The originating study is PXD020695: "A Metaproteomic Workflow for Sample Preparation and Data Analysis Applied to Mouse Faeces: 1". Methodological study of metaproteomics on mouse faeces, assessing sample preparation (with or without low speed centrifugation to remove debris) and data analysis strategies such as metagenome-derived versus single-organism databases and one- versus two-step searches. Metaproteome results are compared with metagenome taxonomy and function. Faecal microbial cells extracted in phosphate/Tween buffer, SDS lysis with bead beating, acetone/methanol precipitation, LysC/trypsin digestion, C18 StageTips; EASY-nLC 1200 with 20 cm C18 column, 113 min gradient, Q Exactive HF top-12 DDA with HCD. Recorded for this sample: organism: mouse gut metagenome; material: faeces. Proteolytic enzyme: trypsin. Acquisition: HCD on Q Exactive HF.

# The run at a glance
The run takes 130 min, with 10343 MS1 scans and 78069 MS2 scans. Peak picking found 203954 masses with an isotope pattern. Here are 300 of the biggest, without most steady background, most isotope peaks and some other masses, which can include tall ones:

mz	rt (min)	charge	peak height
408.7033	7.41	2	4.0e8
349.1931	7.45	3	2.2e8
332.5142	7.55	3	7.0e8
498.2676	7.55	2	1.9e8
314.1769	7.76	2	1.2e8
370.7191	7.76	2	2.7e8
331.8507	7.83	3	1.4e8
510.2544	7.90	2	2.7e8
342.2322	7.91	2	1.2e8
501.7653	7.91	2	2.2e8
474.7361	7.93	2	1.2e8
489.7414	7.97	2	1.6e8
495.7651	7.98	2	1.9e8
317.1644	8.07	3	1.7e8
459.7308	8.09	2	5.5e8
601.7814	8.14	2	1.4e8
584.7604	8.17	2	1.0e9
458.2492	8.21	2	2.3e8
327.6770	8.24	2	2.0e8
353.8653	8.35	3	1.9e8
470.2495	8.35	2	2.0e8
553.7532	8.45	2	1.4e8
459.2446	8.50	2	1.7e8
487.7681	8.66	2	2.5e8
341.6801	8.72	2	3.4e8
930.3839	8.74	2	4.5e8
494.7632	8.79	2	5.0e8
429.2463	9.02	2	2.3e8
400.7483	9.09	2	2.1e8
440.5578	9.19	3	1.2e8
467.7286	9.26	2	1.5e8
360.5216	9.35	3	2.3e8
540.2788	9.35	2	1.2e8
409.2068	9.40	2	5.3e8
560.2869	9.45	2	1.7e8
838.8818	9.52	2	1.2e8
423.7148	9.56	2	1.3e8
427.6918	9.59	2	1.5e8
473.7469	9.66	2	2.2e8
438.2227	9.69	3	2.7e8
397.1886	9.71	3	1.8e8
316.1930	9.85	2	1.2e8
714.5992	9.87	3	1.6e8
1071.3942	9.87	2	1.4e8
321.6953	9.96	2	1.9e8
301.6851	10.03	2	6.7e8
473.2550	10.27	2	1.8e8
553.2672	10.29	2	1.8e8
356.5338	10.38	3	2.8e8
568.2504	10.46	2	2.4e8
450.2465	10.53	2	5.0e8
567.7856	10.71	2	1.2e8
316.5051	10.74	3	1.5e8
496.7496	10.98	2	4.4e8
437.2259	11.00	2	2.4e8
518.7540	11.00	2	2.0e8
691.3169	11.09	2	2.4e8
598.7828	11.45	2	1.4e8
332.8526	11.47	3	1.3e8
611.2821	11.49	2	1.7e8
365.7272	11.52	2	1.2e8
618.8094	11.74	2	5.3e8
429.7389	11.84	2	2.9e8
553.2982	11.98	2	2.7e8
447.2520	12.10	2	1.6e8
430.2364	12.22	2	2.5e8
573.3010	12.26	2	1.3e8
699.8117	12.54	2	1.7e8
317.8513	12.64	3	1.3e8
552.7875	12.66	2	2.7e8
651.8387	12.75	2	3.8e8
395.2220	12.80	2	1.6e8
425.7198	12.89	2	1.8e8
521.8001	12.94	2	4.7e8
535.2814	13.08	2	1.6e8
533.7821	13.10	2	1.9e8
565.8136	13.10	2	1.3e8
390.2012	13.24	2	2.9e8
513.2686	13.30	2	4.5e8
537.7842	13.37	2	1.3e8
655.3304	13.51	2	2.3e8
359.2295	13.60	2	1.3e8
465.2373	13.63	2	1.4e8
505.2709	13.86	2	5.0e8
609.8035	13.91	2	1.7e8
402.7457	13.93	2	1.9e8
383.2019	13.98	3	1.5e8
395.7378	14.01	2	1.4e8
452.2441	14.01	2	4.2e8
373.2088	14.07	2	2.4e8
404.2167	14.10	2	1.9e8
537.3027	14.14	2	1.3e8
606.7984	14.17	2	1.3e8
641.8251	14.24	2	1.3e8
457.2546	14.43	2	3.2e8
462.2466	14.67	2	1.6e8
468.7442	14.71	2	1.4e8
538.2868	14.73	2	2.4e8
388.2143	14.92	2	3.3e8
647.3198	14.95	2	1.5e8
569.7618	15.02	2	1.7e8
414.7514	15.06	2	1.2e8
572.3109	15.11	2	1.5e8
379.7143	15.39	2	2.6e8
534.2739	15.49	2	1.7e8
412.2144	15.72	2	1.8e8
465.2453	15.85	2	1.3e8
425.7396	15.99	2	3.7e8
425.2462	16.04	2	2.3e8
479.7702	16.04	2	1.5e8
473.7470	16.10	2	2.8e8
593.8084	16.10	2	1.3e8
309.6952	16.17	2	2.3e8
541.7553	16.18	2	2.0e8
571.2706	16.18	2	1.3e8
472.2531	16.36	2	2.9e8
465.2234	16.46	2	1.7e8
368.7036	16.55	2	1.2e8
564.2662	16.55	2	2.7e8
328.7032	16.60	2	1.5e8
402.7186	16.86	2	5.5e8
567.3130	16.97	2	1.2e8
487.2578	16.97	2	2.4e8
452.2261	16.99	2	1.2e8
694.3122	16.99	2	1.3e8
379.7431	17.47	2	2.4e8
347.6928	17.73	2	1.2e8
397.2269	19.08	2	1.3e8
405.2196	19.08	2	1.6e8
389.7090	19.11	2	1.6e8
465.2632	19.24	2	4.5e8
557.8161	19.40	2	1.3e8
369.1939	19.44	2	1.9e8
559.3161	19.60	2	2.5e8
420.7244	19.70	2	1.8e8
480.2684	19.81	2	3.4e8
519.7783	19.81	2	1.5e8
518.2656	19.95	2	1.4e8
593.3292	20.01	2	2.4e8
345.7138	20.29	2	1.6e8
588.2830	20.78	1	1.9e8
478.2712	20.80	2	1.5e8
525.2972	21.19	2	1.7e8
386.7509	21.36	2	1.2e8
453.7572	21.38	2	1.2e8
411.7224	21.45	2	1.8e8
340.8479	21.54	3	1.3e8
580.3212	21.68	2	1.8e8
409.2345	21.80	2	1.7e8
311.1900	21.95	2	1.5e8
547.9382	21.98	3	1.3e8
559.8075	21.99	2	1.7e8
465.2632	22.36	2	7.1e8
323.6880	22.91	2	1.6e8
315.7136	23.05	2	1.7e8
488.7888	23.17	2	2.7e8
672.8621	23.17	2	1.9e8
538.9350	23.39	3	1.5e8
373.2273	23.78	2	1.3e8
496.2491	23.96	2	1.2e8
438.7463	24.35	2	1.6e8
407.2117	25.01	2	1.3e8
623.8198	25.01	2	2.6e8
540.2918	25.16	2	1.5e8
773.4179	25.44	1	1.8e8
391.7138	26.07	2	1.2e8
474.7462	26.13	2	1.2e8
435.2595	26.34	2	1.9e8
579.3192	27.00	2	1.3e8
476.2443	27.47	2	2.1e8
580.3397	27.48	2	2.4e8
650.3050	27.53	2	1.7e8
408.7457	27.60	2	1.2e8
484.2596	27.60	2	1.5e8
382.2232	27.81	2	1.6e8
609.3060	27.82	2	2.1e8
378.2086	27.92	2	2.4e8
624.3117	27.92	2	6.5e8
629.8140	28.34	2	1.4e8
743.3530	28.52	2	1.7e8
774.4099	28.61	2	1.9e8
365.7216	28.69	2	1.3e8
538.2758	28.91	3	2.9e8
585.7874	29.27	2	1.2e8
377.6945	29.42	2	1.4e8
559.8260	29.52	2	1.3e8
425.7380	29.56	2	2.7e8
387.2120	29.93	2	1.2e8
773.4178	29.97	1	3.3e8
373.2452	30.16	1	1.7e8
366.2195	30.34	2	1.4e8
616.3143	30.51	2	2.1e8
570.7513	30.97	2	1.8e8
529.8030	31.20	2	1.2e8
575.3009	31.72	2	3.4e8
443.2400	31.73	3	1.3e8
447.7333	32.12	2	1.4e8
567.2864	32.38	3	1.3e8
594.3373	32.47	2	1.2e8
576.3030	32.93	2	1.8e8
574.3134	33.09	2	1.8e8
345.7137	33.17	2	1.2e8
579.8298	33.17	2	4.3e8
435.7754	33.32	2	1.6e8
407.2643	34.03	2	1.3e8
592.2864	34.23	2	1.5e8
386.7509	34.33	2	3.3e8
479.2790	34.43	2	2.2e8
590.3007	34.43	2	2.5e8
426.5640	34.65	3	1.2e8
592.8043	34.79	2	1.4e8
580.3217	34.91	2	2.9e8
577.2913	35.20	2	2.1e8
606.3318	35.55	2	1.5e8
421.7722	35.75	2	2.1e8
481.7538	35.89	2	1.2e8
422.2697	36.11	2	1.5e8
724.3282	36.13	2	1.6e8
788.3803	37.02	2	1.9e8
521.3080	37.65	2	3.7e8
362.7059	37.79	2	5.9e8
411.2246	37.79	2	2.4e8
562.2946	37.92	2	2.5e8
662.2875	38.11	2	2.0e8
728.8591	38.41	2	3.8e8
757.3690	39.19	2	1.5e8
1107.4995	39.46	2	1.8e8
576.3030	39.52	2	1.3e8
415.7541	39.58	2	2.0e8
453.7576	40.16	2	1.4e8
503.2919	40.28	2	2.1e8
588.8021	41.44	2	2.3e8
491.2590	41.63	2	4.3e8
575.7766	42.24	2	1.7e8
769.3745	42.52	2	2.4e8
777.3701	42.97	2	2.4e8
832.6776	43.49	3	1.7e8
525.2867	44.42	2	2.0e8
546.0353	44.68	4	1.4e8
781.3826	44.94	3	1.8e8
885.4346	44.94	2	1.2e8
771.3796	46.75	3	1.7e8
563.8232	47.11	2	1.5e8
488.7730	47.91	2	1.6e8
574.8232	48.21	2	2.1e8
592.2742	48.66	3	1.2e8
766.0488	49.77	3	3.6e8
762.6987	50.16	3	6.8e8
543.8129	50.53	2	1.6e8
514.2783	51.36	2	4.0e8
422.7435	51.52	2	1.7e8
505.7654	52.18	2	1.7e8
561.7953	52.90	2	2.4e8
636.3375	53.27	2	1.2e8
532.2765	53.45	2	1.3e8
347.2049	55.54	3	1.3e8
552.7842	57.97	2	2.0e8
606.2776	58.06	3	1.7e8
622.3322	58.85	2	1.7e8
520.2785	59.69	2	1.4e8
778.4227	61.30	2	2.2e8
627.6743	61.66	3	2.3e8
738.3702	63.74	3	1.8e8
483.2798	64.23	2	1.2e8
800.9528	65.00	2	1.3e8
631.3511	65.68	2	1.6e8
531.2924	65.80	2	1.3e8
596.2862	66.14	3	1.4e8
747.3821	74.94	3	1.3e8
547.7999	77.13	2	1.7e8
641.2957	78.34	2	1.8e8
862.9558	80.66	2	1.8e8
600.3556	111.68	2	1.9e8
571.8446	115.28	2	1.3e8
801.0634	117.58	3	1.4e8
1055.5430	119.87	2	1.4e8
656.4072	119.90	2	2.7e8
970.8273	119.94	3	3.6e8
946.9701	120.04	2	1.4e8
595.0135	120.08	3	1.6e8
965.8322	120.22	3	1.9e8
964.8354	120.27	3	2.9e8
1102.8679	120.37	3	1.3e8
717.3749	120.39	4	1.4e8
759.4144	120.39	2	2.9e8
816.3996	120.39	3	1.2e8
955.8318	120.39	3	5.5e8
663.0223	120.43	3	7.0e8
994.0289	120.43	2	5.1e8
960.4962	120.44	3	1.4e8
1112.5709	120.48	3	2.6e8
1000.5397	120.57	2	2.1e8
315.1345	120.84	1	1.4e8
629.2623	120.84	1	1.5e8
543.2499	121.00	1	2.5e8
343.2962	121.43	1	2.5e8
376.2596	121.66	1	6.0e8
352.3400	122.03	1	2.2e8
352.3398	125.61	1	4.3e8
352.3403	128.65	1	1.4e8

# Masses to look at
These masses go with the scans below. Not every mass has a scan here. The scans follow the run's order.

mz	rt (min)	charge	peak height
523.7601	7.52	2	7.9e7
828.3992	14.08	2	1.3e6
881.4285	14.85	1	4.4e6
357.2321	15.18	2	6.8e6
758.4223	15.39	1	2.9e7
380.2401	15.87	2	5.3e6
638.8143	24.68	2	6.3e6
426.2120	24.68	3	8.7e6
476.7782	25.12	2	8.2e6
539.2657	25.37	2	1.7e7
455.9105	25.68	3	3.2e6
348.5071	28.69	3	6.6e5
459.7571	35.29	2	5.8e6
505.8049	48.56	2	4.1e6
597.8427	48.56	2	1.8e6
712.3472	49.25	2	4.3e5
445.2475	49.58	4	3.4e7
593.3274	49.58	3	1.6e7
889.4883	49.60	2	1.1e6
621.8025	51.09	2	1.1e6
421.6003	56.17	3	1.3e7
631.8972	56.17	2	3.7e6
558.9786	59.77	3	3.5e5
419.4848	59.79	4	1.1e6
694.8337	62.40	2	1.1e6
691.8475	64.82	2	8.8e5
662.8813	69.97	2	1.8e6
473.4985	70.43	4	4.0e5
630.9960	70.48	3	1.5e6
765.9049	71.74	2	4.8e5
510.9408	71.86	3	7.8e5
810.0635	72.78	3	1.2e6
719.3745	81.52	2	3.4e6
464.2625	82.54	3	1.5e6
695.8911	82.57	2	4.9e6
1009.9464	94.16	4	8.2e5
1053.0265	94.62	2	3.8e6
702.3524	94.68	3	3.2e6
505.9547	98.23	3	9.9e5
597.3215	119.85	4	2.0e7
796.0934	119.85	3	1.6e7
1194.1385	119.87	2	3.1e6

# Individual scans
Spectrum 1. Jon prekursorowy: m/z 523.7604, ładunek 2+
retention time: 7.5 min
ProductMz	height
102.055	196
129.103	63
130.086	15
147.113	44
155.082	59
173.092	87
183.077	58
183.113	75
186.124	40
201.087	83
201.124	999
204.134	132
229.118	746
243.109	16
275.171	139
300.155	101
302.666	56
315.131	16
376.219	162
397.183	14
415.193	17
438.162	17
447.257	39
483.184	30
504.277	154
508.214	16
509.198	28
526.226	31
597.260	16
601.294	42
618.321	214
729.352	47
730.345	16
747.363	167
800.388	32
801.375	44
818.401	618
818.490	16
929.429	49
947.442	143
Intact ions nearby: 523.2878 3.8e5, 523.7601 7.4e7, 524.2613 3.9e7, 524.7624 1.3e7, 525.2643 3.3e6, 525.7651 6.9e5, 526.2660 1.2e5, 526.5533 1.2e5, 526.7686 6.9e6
Peptide matches: unidentified

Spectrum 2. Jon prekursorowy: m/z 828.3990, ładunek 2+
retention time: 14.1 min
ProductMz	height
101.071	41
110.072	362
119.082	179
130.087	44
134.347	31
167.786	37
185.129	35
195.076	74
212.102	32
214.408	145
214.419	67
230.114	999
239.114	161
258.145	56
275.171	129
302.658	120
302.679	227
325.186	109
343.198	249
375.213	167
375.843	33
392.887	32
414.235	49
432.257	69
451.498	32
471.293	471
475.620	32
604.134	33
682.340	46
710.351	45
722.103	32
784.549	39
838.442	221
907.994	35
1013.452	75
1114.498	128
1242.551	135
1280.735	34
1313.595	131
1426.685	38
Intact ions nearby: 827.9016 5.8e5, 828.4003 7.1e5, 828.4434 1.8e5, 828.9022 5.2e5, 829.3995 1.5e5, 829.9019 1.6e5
Peptide matches: {"TQIAQTTSDYDREK": "moderate, 75%"}
Ions assigned: 230.114 [b2] | 343.198 [b3] | 1242.551 [y10] | 1313.595 [y11] | 1114.498 [y9] | 325.186 [b3-H2O] | 1013.452 [y8] | 432.257 [y3] | 258.145 [y2-H2O] | 414.235 [b4] | 710.351 [y5] | 130.087 [y1-NH3] | 101.071 [imm. Q] | 1426.685 [y12] | 185.129 [int. IA] | 212.102 [b2-H2O]

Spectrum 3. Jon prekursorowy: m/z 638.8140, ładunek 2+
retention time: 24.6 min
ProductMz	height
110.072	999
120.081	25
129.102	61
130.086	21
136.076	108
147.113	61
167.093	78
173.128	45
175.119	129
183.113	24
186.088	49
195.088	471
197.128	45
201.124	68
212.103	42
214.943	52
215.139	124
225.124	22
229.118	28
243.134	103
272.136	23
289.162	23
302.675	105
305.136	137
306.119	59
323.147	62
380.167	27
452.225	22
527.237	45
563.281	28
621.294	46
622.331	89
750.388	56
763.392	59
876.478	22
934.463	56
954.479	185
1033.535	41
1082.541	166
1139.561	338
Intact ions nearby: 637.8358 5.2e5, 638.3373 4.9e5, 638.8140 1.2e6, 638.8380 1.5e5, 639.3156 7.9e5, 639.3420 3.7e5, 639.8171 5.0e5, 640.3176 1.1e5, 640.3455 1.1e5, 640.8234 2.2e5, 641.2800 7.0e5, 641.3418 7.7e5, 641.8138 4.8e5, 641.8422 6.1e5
Peptide matches: {"HGQGFQGLYNR": "very strong, 99%"}
Ions assigned: 110.072 [imm. H] | 195.088 [b2] | 1139.561 [y10] | 954.479 [y8] | 1082.541 [y9] | 305.136 [b3-H2O] | 175.119 [y1] | 136.076 [imm. Y] | 622.331 [y5] | 167.093 [a2] | 323.147 [b3] | 306.119 [b3-NH3] | 750.388 [y6] | 186.088 [int. GQ] | 527.237 [b5] | 380.167 [b4] | 120.081 [imm. F] | 289.162 [y2] | 272.136 [y2-NH3] | 452.225 [y3]

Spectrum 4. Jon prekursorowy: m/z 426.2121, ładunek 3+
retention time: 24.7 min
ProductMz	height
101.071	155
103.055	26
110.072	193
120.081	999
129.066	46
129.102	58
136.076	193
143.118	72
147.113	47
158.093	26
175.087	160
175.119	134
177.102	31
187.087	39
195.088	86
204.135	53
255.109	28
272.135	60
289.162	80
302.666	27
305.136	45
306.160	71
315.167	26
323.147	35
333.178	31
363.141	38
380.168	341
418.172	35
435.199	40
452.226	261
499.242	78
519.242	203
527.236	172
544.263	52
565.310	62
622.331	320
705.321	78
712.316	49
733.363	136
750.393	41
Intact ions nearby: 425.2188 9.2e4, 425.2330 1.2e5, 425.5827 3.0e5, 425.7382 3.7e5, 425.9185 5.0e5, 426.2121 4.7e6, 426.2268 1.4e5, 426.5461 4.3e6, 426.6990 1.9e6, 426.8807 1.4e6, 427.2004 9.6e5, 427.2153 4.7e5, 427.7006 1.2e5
Same neutral mass as scan 3, in a different charge state and at about the same time. The peaks in common include that scan's b3, b4, b5, y1, y2, y3, y5 and y6.
Peptide matches: {"HGQGFQGLYNR": "very strong, 99%"}
Ions assigned: 120.081 [imm. F] | 380.168 [b4] | 622.331 [y5] | 452.226 [y3] | 110.072 [imm. H] | 136.076 [imm. Y] | 527.236 [b5] | 101.071 [imm. Q] | 733.363 [y6-NH3] | 175.119 [y1] | 195.088 [b2] | 289.162 [y2] | 499.242 [a5] | 565.310 [y4] | 272.135 [y2-NH3] | 712.316 [b7] | 305.136 [b3-H2O] | 750.393 [y6] | 435.199 [y3-NH3] | 363.141 [b4-NH3] | 323.147 [b3] | 158.093 [y1-NH3]

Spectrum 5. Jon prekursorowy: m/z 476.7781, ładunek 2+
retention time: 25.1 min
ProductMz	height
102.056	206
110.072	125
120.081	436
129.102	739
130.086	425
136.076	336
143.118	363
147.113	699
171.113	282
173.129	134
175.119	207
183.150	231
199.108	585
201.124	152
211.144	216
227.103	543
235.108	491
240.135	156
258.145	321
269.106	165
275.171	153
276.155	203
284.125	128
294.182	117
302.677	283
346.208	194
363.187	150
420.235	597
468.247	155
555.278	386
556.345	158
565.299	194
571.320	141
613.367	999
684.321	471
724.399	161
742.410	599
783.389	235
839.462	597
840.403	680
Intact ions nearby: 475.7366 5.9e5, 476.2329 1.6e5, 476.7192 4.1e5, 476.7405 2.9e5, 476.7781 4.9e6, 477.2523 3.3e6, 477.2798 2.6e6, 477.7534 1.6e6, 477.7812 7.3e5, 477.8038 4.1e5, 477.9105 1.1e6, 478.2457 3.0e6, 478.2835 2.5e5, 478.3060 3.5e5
Peptide matches: {"IPEGPLAQK": "very strong, 99%"}
Ions assigned: 613.367 [y6] | 129.102 [y1-H2O] | 147.113 [y1] | 742.410 [y7] | 839.462 [y8] | 420.235 [y8 2+] | 130.086 [y1-NH3] | 258.145 [y2-NH3] | 183.150 [a2] | 211.144 [b2] | 102.056 [imm. E] | 346.208 [y3] | 565.299 [int. PEGPLA] | 724.399 [y7-H2O] | 556.345 [y5] | 275.171 [y2] | 284.125 [int. PEG]

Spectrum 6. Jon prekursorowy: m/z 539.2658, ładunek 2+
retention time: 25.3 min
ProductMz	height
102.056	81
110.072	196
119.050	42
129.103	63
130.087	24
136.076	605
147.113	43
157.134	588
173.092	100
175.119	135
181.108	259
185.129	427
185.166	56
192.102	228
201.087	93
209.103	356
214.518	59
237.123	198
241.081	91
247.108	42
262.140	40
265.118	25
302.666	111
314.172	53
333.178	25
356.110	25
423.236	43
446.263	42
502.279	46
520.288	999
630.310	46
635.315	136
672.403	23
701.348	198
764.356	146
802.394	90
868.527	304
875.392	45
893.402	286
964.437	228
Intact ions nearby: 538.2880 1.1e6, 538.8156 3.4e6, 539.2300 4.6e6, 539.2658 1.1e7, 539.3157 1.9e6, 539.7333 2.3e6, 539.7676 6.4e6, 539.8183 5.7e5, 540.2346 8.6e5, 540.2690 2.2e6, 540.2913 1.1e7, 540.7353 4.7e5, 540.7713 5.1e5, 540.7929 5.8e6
Peptide matches: {"LAEEDPTFR": "very strong, 98%"}
Ions assigned: 520.288 [y4] | 157.134 [a2] | 185.129 [b2] | 893.402 [y7] | 964.437 [y8] | 764.356 [y6] | 635.315 [y5] | 175.119 [y1] | 173.092 [int. AE-CO] | 201.087 [int. AE] | 102.056 [imm. E] | 314.172 [b3] | 502.279 [y4-H2O] | 875.392 [y7-H2O] | 423.236 [y3]

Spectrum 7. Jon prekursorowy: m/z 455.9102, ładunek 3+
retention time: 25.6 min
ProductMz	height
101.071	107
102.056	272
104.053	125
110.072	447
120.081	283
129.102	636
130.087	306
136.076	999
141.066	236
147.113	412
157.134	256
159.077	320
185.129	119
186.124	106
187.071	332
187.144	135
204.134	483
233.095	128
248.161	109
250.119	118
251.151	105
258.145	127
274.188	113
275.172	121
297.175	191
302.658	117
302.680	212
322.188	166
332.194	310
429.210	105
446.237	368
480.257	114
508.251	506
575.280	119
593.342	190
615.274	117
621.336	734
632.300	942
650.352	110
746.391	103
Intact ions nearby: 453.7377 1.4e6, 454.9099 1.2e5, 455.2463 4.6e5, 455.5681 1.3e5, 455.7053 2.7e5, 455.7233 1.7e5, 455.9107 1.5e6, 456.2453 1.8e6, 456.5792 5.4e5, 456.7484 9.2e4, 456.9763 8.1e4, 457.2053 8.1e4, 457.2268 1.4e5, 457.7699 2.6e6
Peptide matches: {"GEIHALLGENGAGK": "very strong, 99%"}
Ions assigned: 632.300 [y7] | 621.336 [b6] | 129.102 [y1-H2O] | 508.251 [b5] | 204.134 [y2] | 110.072 [imm. H] | 147.113 [y1] | 446.237 [y5] | 187.071 [b2] | 159.077 [a2] | 332.194 [y4] | 130.087 [y1-NH3] | 102.056 [imm. E] | 157.134 [int. AL-CO] | 593.342 [a6] | 322.188 [int. IHA] | 258.145 [y3-NH3] | 275.172 [y3] | 185.129 [int. AL] | 575.280 [y6] | 615.274 [y7-NH3] | 480.257 [a5] | 186.124 [y2-H2O] | 251.151 [int. IH] | 429.210 [y5-NH3]

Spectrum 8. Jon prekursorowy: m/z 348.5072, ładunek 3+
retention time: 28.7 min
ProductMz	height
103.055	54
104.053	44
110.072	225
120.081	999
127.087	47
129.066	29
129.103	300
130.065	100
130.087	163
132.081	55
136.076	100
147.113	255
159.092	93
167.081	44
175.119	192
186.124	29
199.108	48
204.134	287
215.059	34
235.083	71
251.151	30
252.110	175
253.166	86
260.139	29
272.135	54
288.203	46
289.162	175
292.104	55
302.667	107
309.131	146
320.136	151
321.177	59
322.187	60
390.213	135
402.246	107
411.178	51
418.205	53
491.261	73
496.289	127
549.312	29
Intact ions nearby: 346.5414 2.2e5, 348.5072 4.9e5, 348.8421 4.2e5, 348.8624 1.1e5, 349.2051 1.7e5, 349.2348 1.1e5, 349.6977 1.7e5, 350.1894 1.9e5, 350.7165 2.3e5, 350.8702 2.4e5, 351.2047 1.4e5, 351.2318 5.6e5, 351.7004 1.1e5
Peptide matches: {"NHGPFTWGK": "very strong, 99%"}
Ions assigned: 120.081 [imm. F] | 129.103 [y1-H2O] | 204.134 [y2] | 147.113 [y1] | 110.072 [imm. H] | 252.110 [b2] | 130.087 [y1-NH3] | 309.131 [b3] | 390.213 [y3] | 159.092 [imm. W] | 491.261 [y4] | 235.083 [b2-NH3] | 292.104 [b3-NH3] | 186.124 [y2-H2O]

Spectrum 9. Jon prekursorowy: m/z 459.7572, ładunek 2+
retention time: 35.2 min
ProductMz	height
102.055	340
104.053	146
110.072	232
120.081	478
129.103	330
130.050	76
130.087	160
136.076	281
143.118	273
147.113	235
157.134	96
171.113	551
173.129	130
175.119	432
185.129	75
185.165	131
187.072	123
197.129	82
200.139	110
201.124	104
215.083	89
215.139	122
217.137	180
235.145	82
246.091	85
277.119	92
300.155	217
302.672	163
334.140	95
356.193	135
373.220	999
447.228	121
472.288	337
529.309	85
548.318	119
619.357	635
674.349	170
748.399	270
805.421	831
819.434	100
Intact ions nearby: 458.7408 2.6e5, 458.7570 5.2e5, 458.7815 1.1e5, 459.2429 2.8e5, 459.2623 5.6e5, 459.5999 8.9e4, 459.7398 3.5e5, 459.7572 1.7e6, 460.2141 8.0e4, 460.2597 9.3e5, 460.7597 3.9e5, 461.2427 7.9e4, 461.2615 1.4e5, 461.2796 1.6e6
Peptide matches: {"LGEFVPTR": "strong, 90%"}
Ions assigned: 373.220 [y3] | 805.421 [y7] | 619.357 [y5] | 171.113 [b2] | 120.081 [imm. F] | 175.119 [y1] | 102.055 [imm. E] | 472.288 [y4] | 143.118 [a2] | 748.399 [y6] | 300.155 [b3] | 356.193 [y3-NH3] | 187.072 [int. GE] | 447.228 [b4] | 334.140 [int. GEF] | 277.119 [int. EF] | 197.129 [int. VP]

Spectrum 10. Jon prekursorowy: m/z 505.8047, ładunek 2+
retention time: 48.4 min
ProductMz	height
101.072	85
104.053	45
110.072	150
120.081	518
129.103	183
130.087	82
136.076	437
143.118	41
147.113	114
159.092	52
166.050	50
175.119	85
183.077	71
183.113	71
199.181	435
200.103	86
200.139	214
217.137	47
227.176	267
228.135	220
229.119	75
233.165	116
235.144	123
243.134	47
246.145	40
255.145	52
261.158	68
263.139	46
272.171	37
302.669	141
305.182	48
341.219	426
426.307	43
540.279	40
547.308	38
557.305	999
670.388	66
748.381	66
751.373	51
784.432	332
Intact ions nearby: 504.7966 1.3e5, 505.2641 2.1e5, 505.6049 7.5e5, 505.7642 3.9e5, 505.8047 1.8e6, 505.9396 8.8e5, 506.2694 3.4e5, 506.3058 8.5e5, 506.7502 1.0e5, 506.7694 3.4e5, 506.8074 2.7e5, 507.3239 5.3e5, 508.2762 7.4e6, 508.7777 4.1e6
Peptide matches: {"LLNIPTSPR": "very strong, 99%"}
Ions assigned: 557.305 [y5] | 199.181 [a2] | 341.219 [b3] | 784.432 [y7] | 227.176 [b2] | 228.135 [int. LN] | 200.139 [int. LN-CO] | 175.119 [y1] | 670.388 [y6] | 255.145 [y2-NH3] | 540.279 [y5-NH3] | 272.171 [y2]

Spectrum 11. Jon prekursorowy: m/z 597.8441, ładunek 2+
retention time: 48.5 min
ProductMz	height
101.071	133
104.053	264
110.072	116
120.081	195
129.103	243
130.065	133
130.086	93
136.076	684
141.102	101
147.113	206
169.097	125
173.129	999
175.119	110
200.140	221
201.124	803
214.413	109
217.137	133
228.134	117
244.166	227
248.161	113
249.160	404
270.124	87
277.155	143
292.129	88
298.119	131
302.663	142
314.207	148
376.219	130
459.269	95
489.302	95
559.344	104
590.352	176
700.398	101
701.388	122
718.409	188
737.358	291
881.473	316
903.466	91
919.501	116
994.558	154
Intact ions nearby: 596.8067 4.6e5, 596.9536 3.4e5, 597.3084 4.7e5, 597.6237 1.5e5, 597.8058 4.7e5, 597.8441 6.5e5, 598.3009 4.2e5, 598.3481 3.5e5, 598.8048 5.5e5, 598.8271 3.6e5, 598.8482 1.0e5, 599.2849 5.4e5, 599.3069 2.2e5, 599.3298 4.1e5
Peptide matches: no peptide assigned

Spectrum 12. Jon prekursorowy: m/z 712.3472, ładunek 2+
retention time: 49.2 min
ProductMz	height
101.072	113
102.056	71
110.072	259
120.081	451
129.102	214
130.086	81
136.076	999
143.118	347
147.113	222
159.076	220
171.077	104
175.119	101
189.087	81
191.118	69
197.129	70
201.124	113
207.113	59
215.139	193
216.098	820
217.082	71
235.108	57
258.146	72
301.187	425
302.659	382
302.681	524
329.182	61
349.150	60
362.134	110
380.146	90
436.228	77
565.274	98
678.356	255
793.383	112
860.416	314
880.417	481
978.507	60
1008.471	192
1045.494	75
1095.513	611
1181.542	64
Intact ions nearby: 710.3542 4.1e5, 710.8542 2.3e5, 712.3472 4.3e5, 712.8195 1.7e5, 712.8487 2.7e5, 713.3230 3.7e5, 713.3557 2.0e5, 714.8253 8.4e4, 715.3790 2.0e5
Peptide matches: {"TGGISQSDIENFR": "very strong, 99%"}
Ions assigned: 216.098 [b3] | 1095.513 [y9] | 880.417 [y7] | 120.081 [imm. F] | 301.187 [a4] | 678.356 [y5] | 159.076 [b2] | 1008.471 [y8] | 101.072 [imm. Q] | 793.383 [y6] | 175.119 [y1] | 565.274 [y4] | 436.228 [y3] | 258.146 [int. GIS] | 102.056 [imm. E] | 329.182 [b4]

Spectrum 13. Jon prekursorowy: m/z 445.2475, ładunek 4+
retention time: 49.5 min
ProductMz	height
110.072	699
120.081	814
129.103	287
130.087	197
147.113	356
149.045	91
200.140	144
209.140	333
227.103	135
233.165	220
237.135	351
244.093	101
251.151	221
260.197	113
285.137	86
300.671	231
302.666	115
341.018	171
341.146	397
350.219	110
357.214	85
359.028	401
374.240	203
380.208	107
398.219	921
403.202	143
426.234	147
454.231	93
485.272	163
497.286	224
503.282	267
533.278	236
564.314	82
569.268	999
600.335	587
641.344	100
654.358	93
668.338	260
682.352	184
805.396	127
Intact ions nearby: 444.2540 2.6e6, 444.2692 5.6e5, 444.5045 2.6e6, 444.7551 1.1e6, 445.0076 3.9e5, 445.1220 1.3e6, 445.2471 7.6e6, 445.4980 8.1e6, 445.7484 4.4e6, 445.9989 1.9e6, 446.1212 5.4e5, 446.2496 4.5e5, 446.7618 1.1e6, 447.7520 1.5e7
Peptide matches: {"FLHVPAREDIPENIK": "very strong, 99%"}
Ions assigned: 569.268 [int. PARED] | 398.219 [b3] | 120.081 [imm. F] | 110.072 [imm. H] | 600.335 [y5] | 341.146 [int. PEN] | 147.113 [y1] | 237.135 [int. HV] | 209.140 [int. HV-CO] | 129.103 [y1-H2O] | 503.282 [y4] | 533.278 [b9 2+] | 300.671 [y5 2+] | 497.286 [b4] | 251.151 [int. LH] | 233.165 [a2] | 374.240 [y3] | 130.087 [y1-NH3] | 682.352 [int. PAREDI] | 485.272 [y4-H2O] | 227.103 [int. PE] | 260.197 [y2] | 350.219 [int. LHV] | 380.208 [b3-H2O] | 244.093 [int. EN] | 641.344 [y11 2+] | 454.231 [int. IPEN] | 357.214 [y6 2+]

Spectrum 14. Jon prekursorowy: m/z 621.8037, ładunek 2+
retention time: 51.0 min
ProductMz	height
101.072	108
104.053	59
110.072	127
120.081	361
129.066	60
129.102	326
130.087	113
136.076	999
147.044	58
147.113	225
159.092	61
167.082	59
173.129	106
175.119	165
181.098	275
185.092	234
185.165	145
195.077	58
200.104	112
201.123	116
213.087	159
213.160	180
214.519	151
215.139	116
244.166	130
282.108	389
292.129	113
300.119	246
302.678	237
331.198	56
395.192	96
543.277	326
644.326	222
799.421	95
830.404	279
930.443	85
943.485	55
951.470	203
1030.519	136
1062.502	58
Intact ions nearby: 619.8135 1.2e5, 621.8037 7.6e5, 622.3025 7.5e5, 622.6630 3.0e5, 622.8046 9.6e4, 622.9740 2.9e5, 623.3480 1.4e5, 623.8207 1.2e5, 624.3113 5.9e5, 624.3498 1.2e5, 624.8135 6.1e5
Peptide matches: {"DPSLWTPDSPK": "very strong, 99%"}
Ions assigned: 282.108 [b3-H2O] | 129.102 [y1-H2O] | 543.277 [y5] | 830.404 [y7] | 300.119 [b3] | 185.092 [a2] | 147.113 [y1] | 644.326 [y6] | 213.087 [b2] | 1030.519 [y9] | 244.166 [y2] | 130.087 [y1-NH3] | 395.192 [b4-H2O] | 159.092 [imm. W] | 195.077 [b2-H2O] | 331.198 [y3] | 943.485 [y8]

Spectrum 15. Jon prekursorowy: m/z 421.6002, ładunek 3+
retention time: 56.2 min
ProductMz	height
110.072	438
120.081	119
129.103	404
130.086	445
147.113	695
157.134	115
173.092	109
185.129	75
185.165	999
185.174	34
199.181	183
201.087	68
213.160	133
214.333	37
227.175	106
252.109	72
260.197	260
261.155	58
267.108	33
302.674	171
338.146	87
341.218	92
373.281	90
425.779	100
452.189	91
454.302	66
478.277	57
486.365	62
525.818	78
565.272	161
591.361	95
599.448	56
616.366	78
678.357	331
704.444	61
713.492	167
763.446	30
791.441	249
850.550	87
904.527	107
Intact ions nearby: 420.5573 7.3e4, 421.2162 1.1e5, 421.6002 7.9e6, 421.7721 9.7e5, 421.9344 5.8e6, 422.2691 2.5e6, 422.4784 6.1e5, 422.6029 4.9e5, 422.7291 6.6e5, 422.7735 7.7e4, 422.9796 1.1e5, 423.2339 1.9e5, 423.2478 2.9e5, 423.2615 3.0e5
Peptide matches: {"VIAEHNLLLIK": "very strong, 99%"}
Ions assigned: 185.165 [a2] | 147.113 [y1] | 130.086 [y1-NH3] | 110.072 [imm. H] | 129.103 [y1-H2O] | 260.197 [y2] | 199.181 [int. LL-CO] | 713.492 [y6] | 213.160 [b2] | 157.134 [int. IA-CO] | 173.092 [int. AE-CO] | 227.175 [int. LL] | 425.779 [y7 2+] | 341.218 [int. NLL] | 452.189 [int. AEHN] | 373.281 [y3] | 338.146 [int. AEH] | 850.550 [y7] | 525.818 [y9 2+] | 185.129 [int. IA] | 252.109 [int. HN] | 201.087 [int. AE] | 454.302 [int. NLLL] | 486.365 [y4] | 478.277 [int. HNLL] | 599.448 [y5] | 267.108 [int. EH]

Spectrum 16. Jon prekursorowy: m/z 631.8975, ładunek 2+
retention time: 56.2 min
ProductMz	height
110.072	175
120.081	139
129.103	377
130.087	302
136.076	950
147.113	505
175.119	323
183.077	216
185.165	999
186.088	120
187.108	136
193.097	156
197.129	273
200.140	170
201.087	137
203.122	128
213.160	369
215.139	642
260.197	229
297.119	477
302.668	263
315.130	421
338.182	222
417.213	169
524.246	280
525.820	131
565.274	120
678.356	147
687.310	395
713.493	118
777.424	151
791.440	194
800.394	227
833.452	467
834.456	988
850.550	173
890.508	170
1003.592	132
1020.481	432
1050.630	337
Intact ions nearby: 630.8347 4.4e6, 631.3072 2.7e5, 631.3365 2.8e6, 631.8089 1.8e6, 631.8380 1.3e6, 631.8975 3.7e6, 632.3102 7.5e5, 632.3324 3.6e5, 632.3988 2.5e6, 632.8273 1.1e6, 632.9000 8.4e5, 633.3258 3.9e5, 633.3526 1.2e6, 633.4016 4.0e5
The same neutral mass as scan 15, in a different charge state and at about the same time. The peaks in common include scan 15's b2, y1, y2, y6, y7 and y9 2+.
Peptide matches: {"VIAEHNLLLIK": "very strong, 99%"}
Ions assigned: 185.165 [a2] | 147.113 [y1] | 129.103 [y1-H2O] | 213.160 [b2] | 1050.630 [y9] | 130.087 [y1-NH3] | 260.197 [y2] | 110.072 [imm. H] | 850.550 [y7] | 890.508 [b8] | 777.424 [b7] | 1003.592 [b9] | 525.820 [y9 2+] | 713.493 [y6]

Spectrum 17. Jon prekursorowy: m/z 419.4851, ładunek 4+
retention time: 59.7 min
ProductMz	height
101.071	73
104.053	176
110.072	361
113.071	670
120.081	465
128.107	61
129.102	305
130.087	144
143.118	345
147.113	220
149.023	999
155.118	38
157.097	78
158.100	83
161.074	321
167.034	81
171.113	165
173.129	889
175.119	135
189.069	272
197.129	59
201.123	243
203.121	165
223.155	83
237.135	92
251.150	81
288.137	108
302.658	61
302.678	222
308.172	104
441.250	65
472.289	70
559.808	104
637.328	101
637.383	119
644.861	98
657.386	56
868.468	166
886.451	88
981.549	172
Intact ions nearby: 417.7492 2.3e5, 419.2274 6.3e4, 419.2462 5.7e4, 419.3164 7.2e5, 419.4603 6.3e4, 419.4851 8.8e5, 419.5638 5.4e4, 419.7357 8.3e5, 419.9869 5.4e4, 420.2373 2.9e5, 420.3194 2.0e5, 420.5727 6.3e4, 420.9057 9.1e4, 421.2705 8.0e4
Peptide matches: {"VGMVAVHLYRPFSAK": "very strong, 99%"}
Ions assigned: 120.081 [imm. F] | 110.072 [imm. H] | 129.102 [a2] | 201.123 [y2-NH3] | 147.113 [y1] | 104.053 [imm. M] | 981.549 [y8] | 868.468 [y7] | 130.087 [y1-NH3] | 288.137 [b3] | 559.808 [y9 2+] | 308.172 [int. AVH] | 644.861 [y11 2+] | 157.097 [b2]

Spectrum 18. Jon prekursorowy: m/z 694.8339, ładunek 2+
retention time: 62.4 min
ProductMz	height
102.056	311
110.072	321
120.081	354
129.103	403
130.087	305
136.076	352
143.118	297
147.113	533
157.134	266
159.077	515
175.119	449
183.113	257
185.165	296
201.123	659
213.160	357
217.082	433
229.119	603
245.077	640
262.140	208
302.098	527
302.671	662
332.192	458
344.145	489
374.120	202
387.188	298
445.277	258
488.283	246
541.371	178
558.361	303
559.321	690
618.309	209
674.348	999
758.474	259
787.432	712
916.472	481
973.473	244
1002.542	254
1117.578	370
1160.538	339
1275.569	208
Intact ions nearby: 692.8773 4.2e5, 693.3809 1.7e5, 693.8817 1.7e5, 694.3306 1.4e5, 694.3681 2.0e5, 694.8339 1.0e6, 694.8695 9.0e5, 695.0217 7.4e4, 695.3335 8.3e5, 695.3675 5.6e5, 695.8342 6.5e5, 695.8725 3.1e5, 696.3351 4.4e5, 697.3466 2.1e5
Peptide matches: {"LDDEEIDAALER": "very strong, 99%"}
Ions assigned: 674.348 [y6] | 787.432 [y7] | 559.321 [y5] | 201.123 [a2] | 229.119 [b2] | 344.145 [b3] | 916.472 [y8] | 175.119 [y1] | 1160.538 [y10] | 102.056 [imm. E] | 488.283 [y4] | 1275.569 [y11] | 374.120 [int. DEE]

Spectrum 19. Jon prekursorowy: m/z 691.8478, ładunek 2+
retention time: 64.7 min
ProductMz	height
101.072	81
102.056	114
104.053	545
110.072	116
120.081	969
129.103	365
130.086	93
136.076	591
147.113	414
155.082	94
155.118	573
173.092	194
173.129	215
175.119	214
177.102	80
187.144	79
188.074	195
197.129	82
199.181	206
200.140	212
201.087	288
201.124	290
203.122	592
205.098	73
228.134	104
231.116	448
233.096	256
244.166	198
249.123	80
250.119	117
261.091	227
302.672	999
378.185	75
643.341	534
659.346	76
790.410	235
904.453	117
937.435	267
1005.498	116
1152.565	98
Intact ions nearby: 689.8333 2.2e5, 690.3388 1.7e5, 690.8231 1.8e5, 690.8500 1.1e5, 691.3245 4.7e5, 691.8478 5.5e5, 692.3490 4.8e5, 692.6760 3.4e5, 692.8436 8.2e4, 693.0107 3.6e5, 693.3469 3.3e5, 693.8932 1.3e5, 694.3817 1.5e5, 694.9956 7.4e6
Peptide matches: {"VMFTNFGPAEAAK": "strong, 90%"}
Ions assigned: 120.081 [imm. F] | 203.122 [a2] | 104.053 [imm. M] | 643.341 [y7] | 231.116 [b2] | 147.113 [y1] | 129.103 [y1-H2O] | 201.124 [y2-NH3] | 201.087 [int. AE] | 790.410 [y8] | 200.140 [y2-H2O] | 173.092 [int. AE-CO] | 904.453 [y9] | 1005.498 [y10] | 102.056 [imm. E] | 1152.565 [y11] | 155.082 [int. GP] | 130.086 [y1-NH3] | 177.102 [int. FG-CO] | 249.123 [int. FT] | 378.185 [b3] | 205.098 [int. FG]

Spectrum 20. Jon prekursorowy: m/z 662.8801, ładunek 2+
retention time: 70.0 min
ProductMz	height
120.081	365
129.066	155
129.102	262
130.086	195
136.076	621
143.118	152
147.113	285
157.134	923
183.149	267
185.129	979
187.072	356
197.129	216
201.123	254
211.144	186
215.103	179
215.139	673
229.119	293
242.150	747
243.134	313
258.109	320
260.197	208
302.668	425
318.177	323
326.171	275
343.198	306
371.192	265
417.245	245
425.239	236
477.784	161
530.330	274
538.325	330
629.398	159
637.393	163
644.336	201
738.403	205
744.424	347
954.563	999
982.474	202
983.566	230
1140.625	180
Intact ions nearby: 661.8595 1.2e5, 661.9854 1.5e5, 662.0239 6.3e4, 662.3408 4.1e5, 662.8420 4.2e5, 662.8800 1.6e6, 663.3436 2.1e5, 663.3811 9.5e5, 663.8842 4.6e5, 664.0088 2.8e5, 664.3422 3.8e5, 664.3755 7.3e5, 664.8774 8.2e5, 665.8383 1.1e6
Peptide matches: {"LAGEPIDVLVNGK": "very strong, 99%"}
Ions assigned: 954.563 [y9] | 185.129 [b2] | 157.134 [a2] | 242.150 [b3] | 187.072 [int. GE] | 744.424 [y7] | 538.325 [int. PIDVL] | 318.177 [y3] | 258.109 [int. AGE] | 343.198 [a4] | 229.119 [int. ID] | 147.113 [y1] | 326.171 [int. PID] | 530.330 [y5] | 183.149 [int. PI-CO] | 371.192 [b4] | 129.102 [y1-H2O] | 201.123 [int. ID-CO] | 417.245 [y4] | 425.239 [int. PIDV] | 130.086 [y1-NH3] | 211.144 [int. PI] | 1140.625 [y11] | 215.103 [int. DV] | 637.393 [int. PIDVLV] | 477.784 [y9 2+] | 629.398 [y6] | 129.066 [int. AG]

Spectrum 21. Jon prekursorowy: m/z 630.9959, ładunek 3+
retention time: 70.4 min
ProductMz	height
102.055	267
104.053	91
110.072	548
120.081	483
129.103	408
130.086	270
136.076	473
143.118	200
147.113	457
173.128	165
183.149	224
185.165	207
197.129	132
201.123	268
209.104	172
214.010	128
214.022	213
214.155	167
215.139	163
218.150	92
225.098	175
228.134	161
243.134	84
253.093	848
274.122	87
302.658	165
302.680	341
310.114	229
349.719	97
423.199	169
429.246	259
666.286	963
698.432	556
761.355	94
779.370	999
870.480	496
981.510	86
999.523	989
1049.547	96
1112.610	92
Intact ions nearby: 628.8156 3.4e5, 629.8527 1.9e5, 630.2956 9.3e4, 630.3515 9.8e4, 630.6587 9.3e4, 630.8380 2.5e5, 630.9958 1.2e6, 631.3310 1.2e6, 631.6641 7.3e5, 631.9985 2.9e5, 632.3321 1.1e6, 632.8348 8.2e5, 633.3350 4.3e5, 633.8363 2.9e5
Peptide matches: {"DHGLENLIEGDLRPGQK": "very strong, 99%"}
Ions assigned: 779.370 [b7] | 999.523 [y9] | 666.286 [b6] | 253.093 [b2] | 698.432 [y6] | 110.072 [imm. H] | 870.480 [y8] | 147.113 [y1] | 129.103 [y1-H2O] | 130.086 [y1-NH3] | 102.055 [imm. E] | 429.246 [y4] | 310.114 [b3] | 225.098 [a2] | 423.199 [b4] | 215.139 [int. LE-CO] | 228.134 [int. NL] | 349.719 [y6 2+] | 761.355 [b7-H2O] | 1112.610 [y10] | 981.510 [y9-H2O] | 243.134 [int. LE]

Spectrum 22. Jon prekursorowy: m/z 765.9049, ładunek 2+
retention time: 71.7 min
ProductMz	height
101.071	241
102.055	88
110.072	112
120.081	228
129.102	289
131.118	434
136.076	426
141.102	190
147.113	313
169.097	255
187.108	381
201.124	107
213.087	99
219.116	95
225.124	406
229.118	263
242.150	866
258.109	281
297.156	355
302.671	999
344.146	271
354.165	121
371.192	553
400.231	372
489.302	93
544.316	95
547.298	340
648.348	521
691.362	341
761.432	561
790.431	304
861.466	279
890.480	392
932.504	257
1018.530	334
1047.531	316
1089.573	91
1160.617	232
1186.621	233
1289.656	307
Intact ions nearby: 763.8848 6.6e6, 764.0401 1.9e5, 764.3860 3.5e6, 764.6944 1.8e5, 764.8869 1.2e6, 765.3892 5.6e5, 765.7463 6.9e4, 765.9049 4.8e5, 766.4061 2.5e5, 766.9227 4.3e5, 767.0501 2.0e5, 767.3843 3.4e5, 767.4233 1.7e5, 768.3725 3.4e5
Peptide matches: {"IQELDAAVSDLSAAK": "very strong, 99%"}
Ions assigned: 242.150 [b2] | 371.192 [b3] | 225.124 [b2-NH3] | 691.362 [y7] | 1047.531 [y11] | 147.113 [y1] | 1289.656 [y13] | 790.431 [y8] | 129.102 [y1-H2O] | 258.109 [int. DAA] | 861.466 [y9] | 932.504 [y10] | 101.071 [imm. Q] | 1160.617 [y12] | 354.165 [b3-NH3] | 201.124 [y2-NH3] | 489.302 [y5] | 102.055 [imm. E]

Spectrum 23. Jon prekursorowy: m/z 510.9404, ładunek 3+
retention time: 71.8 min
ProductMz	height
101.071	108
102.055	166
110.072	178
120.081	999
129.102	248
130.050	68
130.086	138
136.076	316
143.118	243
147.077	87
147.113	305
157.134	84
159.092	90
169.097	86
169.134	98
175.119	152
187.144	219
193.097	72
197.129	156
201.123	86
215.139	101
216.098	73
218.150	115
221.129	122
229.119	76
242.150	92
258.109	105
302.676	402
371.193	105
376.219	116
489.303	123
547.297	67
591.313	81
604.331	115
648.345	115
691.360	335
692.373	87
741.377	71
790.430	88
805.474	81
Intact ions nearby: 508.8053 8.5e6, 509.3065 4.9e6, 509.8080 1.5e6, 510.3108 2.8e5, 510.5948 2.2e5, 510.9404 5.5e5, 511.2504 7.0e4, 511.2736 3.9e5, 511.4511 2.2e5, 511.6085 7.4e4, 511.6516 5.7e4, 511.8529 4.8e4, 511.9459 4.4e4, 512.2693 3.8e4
The same neutral mass as scan 22, in a different charge state and at about the same time. Recurring here: scan 22's b2, b3, y1, y5, y7 and y8.
Peptide matches: {"IQELDAAVSDLSAAK": "very strong, 99%"}
Ions assigned: 691.360 [y7] | 147.113 [y1] | 129.102 [y1-H2O] | 102.055 [imm. E] | 130.086 [y1-NH3] | 489.303 [y5] | 376.219 [y4] | 604.331 [y6] | 218.150 [y2] | 101.071 [imm. Q] | 371.193 [b3] | 258.109 [int. DAA] | 242.150 [b2] | 790.430 [y8] | 201.123 [y2-NH3] | 741.377 [b7]

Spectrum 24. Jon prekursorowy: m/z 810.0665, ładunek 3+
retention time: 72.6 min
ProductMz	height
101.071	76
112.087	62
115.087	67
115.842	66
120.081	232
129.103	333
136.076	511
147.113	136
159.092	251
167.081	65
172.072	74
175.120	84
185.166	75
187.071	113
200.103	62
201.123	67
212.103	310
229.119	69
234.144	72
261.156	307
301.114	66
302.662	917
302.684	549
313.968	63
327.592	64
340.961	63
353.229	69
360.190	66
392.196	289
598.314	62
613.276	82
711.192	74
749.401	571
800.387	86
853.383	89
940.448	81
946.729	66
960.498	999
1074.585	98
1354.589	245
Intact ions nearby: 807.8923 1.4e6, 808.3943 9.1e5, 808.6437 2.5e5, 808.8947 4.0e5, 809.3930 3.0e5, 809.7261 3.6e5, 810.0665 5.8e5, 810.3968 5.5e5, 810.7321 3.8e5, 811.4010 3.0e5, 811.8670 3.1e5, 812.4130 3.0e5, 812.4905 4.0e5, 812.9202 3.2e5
Peptide matches: {"RPVNMGGNNGGNGEIPNPFIMGGK via the M+1 peak": "strong, 90%"}
Ions assigned: 960.498 [y9] | 749.401 [y7] | 129.103 [y1-H2O] | 212.103 [int. PN] | 261.156 [y3] | 392.196 [y4] | 1354.589 [b14] | 120.081 [imm. F] | 147.113 [y1] | 187.071 [int. GE] | 613.276 [b13 2+] | 940.448 [b9] | 172.072 [int. GN] | 234.144 [b4 2+] | 353.229 [b3] | 301.114 [int. NGE] | 112.087 [imm. R-NH3] | 598.314 [b5]

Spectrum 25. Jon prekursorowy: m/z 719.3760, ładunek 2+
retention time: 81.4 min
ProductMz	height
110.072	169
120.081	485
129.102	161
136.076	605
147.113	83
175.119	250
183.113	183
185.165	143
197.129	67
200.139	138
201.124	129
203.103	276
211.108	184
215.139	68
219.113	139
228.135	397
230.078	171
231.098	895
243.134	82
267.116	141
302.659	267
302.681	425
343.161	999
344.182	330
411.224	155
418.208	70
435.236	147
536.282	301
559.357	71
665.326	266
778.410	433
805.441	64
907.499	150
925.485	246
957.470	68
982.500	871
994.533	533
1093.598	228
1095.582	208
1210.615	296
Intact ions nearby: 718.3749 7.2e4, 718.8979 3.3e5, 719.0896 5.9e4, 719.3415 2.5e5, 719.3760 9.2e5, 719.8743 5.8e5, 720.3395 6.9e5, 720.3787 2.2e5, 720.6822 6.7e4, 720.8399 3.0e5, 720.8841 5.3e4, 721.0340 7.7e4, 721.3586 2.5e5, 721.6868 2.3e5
Peptide matches: {"INDLGFIETPYR": "very strong, 99%"}
Ions assigned: 343.161 [b3] | 231.098 [int. ET] | 982.500 [y8] | 136.076 [imm. Y] | 120.081 [imm. F] | 778.410 [y6] | 228.135 [b2] | 344.182 [int. IET] | 536.282 [y4] | 1210.615 [y10] | 203.103 [int. ET-CO] | 665.326 [y5] | 175.119 [y1] | 925.485 [y7] | 1095.582 [y9] | 211.108 [b2-NH3] | 230.078 [int. ND] | 435.236 [y3] | 200.139 [a2] | 243.134 [int. IE] | 418.208 [y3-NH3] | 215.139 [int. IE-CO]

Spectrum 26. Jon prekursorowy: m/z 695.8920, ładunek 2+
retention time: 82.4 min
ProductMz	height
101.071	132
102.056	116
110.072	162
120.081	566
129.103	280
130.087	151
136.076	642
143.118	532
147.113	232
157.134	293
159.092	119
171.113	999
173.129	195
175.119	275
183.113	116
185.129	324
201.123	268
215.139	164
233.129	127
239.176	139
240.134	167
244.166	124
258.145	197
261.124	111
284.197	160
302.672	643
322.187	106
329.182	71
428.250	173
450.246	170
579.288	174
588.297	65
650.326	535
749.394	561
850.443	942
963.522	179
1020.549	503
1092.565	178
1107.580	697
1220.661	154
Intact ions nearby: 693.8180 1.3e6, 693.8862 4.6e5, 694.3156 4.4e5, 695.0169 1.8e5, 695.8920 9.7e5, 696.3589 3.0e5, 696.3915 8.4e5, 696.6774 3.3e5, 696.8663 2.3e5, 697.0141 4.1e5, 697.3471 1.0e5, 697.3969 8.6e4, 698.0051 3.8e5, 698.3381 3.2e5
Peptide matches: {"VALSGLTVAEQFR": "very strong, 99%"}
Ions assigned: 171.113 [b2] | 850.443 [y7] | 1107.580 [y10] | 120.081 [imm. F] | 749.394 [y6] | 650.326 [y5] | 143.118 [a2] | 1020.549 [y9] | 185.129 [int. AL] | 157.134 [int. AL-CO] | 175.119 [y1] | 201.123 [int. LS] | 258.145 [int. LSG] | 173.129 [int. LS-CO] | 963.522 [y8] | 579.288 [y4] | 428.250 [b5] | 450.246 [y3] | 240.134 [int. LSG-H2O] | 215.139 [int. LT] | 284.197 [b3] | 1220.661 [y11] | 101.071 [imm. Q] | 183.113 [int. LS-H2O] | 102.056 [imm. E] | 322.187 [y2] | 329.182 [int. ALSG]

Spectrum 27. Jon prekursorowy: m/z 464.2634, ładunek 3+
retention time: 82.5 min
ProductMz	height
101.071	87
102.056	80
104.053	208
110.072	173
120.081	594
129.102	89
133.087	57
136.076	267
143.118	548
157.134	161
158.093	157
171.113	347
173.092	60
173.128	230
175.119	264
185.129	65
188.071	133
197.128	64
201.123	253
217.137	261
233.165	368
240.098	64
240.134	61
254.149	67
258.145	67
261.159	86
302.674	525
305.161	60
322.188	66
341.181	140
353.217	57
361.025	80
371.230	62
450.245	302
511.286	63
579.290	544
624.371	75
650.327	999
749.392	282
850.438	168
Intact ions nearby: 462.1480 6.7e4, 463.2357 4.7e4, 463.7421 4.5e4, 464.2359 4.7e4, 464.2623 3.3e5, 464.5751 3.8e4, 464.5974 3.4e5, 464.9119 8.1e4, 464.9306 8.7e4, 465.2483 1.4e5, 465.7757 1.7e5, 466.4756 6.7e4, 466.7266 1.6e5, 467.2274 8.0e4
Same neutral mass as scan 26, at another charge and at about the same time. Recurring here: scan 26's b2, y1, y2, y3, y4, y5, y6 and y7.
Peptide matches: {"VALSGLTVAEQFR": "very strong, 98%"}
Ions assigned: 650.327 [y5] | 120.081 [imm. F] | 143.118 [a2] | 579.290 [y4] | 171.113 [b2] | 450.245 [y3] | 749.392 [y6] | 175.119 [y1] | 201.123 [int. LS] | 173.128 [int. LS-CO] | 850.438 [y7] | 157.134 [int. AL-CO] | 158.093 [y1-NH3] | 101.071 [imm. Q] | 102.056 [imm. E] | 624.371 [b7-H2O] | 258.145 [int. LSG] | 322.188 [y2] | 185.129 [int. AL] | 371.230 [b4] | 240.134 [int. LSG-H2O] | 305.161 [y2-NH3] | 353.217 [b4-H2O]

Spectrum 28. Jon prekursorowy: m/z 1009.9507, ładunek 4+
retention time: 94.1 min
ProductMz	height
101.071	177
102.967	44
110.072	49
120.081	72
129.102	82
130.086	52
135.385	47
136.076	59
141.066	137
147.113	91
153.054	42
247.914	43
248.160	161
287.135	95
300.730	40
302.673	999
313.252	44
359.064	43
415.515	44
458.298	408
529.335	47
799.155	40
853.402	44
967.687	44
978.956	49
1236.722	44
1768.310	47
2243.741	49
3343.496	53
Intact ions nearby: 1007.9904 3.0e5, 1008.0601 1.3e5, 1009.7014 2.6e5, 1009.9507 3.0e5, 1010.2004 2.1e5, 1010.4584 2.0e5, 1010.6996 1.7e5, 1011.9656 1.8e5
Peptide matches: unidentified

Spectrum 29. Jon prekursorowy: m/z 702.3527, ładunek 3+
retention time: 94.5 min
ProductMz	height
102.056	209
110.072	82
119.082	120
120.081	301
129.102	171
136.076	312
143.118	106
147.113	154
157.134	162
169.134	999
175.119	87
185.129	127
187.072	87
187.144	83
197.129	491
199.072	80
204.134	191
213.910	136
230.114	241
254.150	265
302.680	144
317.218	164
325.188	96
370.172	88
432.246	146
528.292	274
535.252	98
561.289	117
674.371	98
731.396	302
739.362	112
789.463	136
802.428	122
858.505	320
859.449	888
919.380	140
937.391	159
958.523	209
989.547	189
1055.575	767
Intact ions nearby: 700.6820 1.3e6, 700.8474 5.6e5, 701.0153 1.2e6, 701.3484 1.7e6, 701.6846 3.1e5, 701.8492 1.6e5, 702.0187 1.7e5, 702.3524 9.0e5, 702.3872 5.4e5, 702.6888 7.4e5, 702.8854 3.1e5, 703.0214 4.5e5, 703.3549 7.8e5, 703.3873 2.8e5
Peptide matches: {"TQSAFSEDGLPIGAGLEDLGK": "very strong, 99%"}
Ions assigned: 859.449 [y9] | 731.396 [y7] | 120.081 [imm. F] | 230.114 [b2] | 102.056 [imm. E] | 204.134 [y2] | 129.102 [y1-H2O] | 317.218 [y3] | 147.113 [y1] | 432.246 [y4] | 802.428 [y8] | 561.289 [y5] | 535.252 [b5] | 674.371 [y6] | 370.172 [b4-H2O]

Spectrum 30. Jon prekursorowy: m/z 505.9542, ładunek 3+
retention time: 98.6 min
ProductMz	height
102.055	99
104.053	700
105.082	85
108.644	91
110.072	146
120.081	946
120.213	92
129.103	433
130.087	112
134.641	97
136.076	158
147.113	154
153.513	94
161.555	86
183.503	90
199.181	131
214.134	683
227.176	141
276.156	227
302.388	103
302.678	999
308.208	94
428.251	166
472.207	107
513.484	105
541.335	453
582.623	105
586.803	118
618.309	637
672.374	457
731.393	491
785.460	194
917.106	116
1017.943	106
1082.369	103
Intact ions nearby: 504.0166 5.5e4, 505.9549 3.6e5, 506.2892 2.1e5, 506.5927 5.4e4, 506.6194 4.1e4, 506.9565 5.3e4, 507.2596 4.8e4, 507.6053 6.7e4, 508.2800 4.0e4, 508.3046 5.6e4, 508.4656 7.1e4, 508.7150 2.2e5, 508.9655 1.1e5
Peptide matches: none found

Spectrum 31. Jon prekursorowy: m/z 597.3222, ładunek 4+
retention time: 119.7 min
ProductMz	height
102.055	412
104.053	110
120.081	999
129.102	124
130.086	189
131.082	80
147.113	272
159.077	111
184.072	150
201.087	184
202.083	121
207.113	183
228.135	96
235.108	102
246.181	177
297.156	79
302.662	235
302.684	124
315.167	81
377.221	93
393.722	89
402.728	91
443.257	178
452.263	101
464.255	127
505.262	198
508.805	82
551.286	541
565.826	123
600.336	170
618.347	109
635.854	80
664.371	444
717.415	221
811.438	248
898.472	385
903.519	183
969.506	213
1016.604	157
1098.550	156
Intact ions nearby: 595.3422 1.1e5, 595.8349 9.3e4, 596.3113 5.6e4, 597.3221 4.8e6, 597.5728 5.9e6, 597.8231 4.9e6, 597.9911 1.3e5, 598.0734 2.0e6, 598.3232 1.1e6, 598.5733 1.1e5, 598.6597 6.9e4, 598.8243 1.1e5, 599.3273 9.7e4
Peptide matches: {"RPGGHLVSVLNSAEASFLSSMVK": "very strong, 99%"}
Ions assigned: 120.081 [imm. F] | 551.286 [y5] | 664.371 [y6] | 102.055 [imm. E] | 898.472 [y8] | 147.113 [y1] | 811.438 [y7] | 717.415 [b7] | 969.506 [y9] | 505.262 [b5] | 130.086 [y1-NH3] | 201.087 [int. AE] | 207.113 [int. SF-CO] | 903.519 [b9] | 443.257 [b9-H2O 2+] | 246.181 [y2] | 600.336 [b6-H2O] | 1016.604 [b10] | 1098.550 [y10] | 184.072 [int. NS-H2O] | 464.255 [y4] | 129.102 [y1-H2O] | 565.826 [b11 2+] | 202.083 [int. NS] | 159.077 [int. SA] | 104.053 [imm. M] | 618.347 [b6] | 235.108 [int. SF] | 452.263 [b9 2+] | 228.135 [int. LN] | 377.221 [y3] | 402.728 [b8 2+] | 393.722 [b8-H2O 2+] | 508.805 [b10 2+] | 315.167 [int. LNS] | 131.082 [int. SA-CO] | 635.854 [b13-H2O 2+] | 297.156 [int. LNS-H2O]

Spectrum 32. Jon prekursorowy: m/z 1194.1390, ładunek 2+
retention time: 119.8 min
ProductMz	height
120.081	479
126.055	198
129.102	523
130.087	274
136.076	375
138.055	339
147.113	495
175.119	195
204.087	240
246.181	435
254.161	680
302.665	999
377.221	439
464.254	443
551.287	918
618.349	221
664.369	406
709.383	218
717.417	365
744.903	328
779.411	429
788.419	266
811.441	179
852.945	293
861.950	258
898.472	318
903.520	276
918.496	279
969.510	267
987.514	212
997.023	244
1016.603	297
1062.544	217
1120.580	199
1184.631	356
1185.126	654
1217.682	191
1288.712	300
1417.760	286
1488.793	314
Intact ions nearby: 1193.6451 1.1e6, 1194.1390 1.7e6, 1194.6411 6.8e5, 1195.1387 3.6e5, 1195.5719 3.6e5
Peptide matches: {"RPGGHLVSVLNSAEASFLSSMVK via the M+1 peak": "very strong, 99%"}
Ions assigned: 551.287 [y5] | 254.161 [b2] | 1185.126 [precursor-NH3 2+] | 129.102 [y1-H2O] | 147.113 [y1] | 120.081 [imm. F] | 464.254 [y4] | 377.221 [y3] | 246.181 [y2] | 779.411 [b16-H2O 2+] | 664.369 [y6] | 717.417 [b7] | 1184.631 [precursor-H2O 2+] | 744.903 [b15 2+] | 898.472 [y8] | 1488.793 [b15] | 1288.712 [b13] | 1016.603 [b10] | 852.945 [b17-H2O 2+] | 1417.760 [b14] | 918.496 [b18 2+] | 903.520 [b9] | 130.087 [y1-NH3] | 969.510 [y9] | 788.419 [b16 2+] | 861.950 [b17 2+] | 618.349 [b6] | 709.383 [b14 2+] | 1120.580 [b22 2+] | 1217.682 [b12] | 811.441 [y7]

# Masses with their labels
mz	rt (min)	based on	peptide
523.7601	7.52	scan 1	unassigned
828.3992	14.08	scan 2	TQIAQTTSDYDREK (uncertain)
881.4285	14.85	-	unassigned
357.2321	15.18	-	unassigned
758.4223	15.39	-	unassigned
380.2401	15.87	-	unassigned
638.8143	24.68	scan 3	HGQGFQGLYNR
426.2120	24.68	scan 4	HGQGFQGLYNR
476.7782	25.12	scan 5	IPEGPLAQK
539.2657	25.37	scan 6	LAEEDPTFR
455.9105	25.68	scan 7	GEIHALLGENGAGK
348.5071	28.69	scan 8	NHGPFTWGK
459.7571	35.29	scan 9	LGEFVPTR
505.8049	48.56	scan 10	LLNIPTSPR
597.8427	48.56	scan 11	unassigned
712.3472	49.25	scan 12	TGGISQSDIENFR
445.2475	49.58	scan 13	FLHVPAREDIPENIK
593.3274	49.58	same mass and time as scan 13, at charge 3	FLHVPAREDIPENIK
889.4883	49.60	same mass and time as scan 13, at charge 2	FLHVPAREDIPENIK
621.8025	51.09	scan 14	DPSLWTPDSPK
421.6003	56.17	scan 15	VIAEHNLLLIK
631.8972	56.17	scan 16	VIAEHNLLLIK
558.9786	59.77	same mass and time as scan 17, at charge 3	VGMVAVHLYRPFSAK
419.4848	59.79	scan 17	VGMVAVHLYRPFSAK
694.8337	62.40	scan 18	LDDEEIDAALER
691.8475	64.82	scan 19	VMFTNFGPAEAAK
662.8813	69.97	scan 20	LAGEPIDVLVNGK
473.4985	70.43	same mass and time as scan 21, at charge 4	DHGLENLIEGDLRPGQK
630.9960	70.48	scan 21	DHGLENLIEGDLRPGQK
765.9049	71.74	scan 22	IQELDAAVSDLSAAK
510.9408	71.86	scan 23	IQELDAAVSDLSAAK
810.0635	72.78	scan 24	RPVNMGGNNGGNGEIPNPFIMGGK via the M+1 peak
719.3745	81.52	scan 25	INDLGFIETPYR
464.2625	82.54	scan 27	VALSGLTVAEQFR
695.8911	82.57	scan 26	VALSGLTVAEQFR
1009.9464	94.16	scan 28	unassigned
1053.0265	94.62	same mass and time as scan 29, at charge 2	TQSAFSEDGLPIGAGLEDLGK
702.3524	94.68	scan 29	TQSAFSEDGLPIGAGLEDLGK
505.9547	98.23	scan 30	unassigned
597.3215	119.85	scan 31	RPGGHLVSVLNSAEASFLSSMVK
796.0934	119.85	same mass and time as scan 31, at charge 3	RPGGHLVSVLNSAEASFLSSMVK
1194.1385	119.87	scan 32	RPGGHLVSVLNSAEASFLSSMVK via the M+1 peak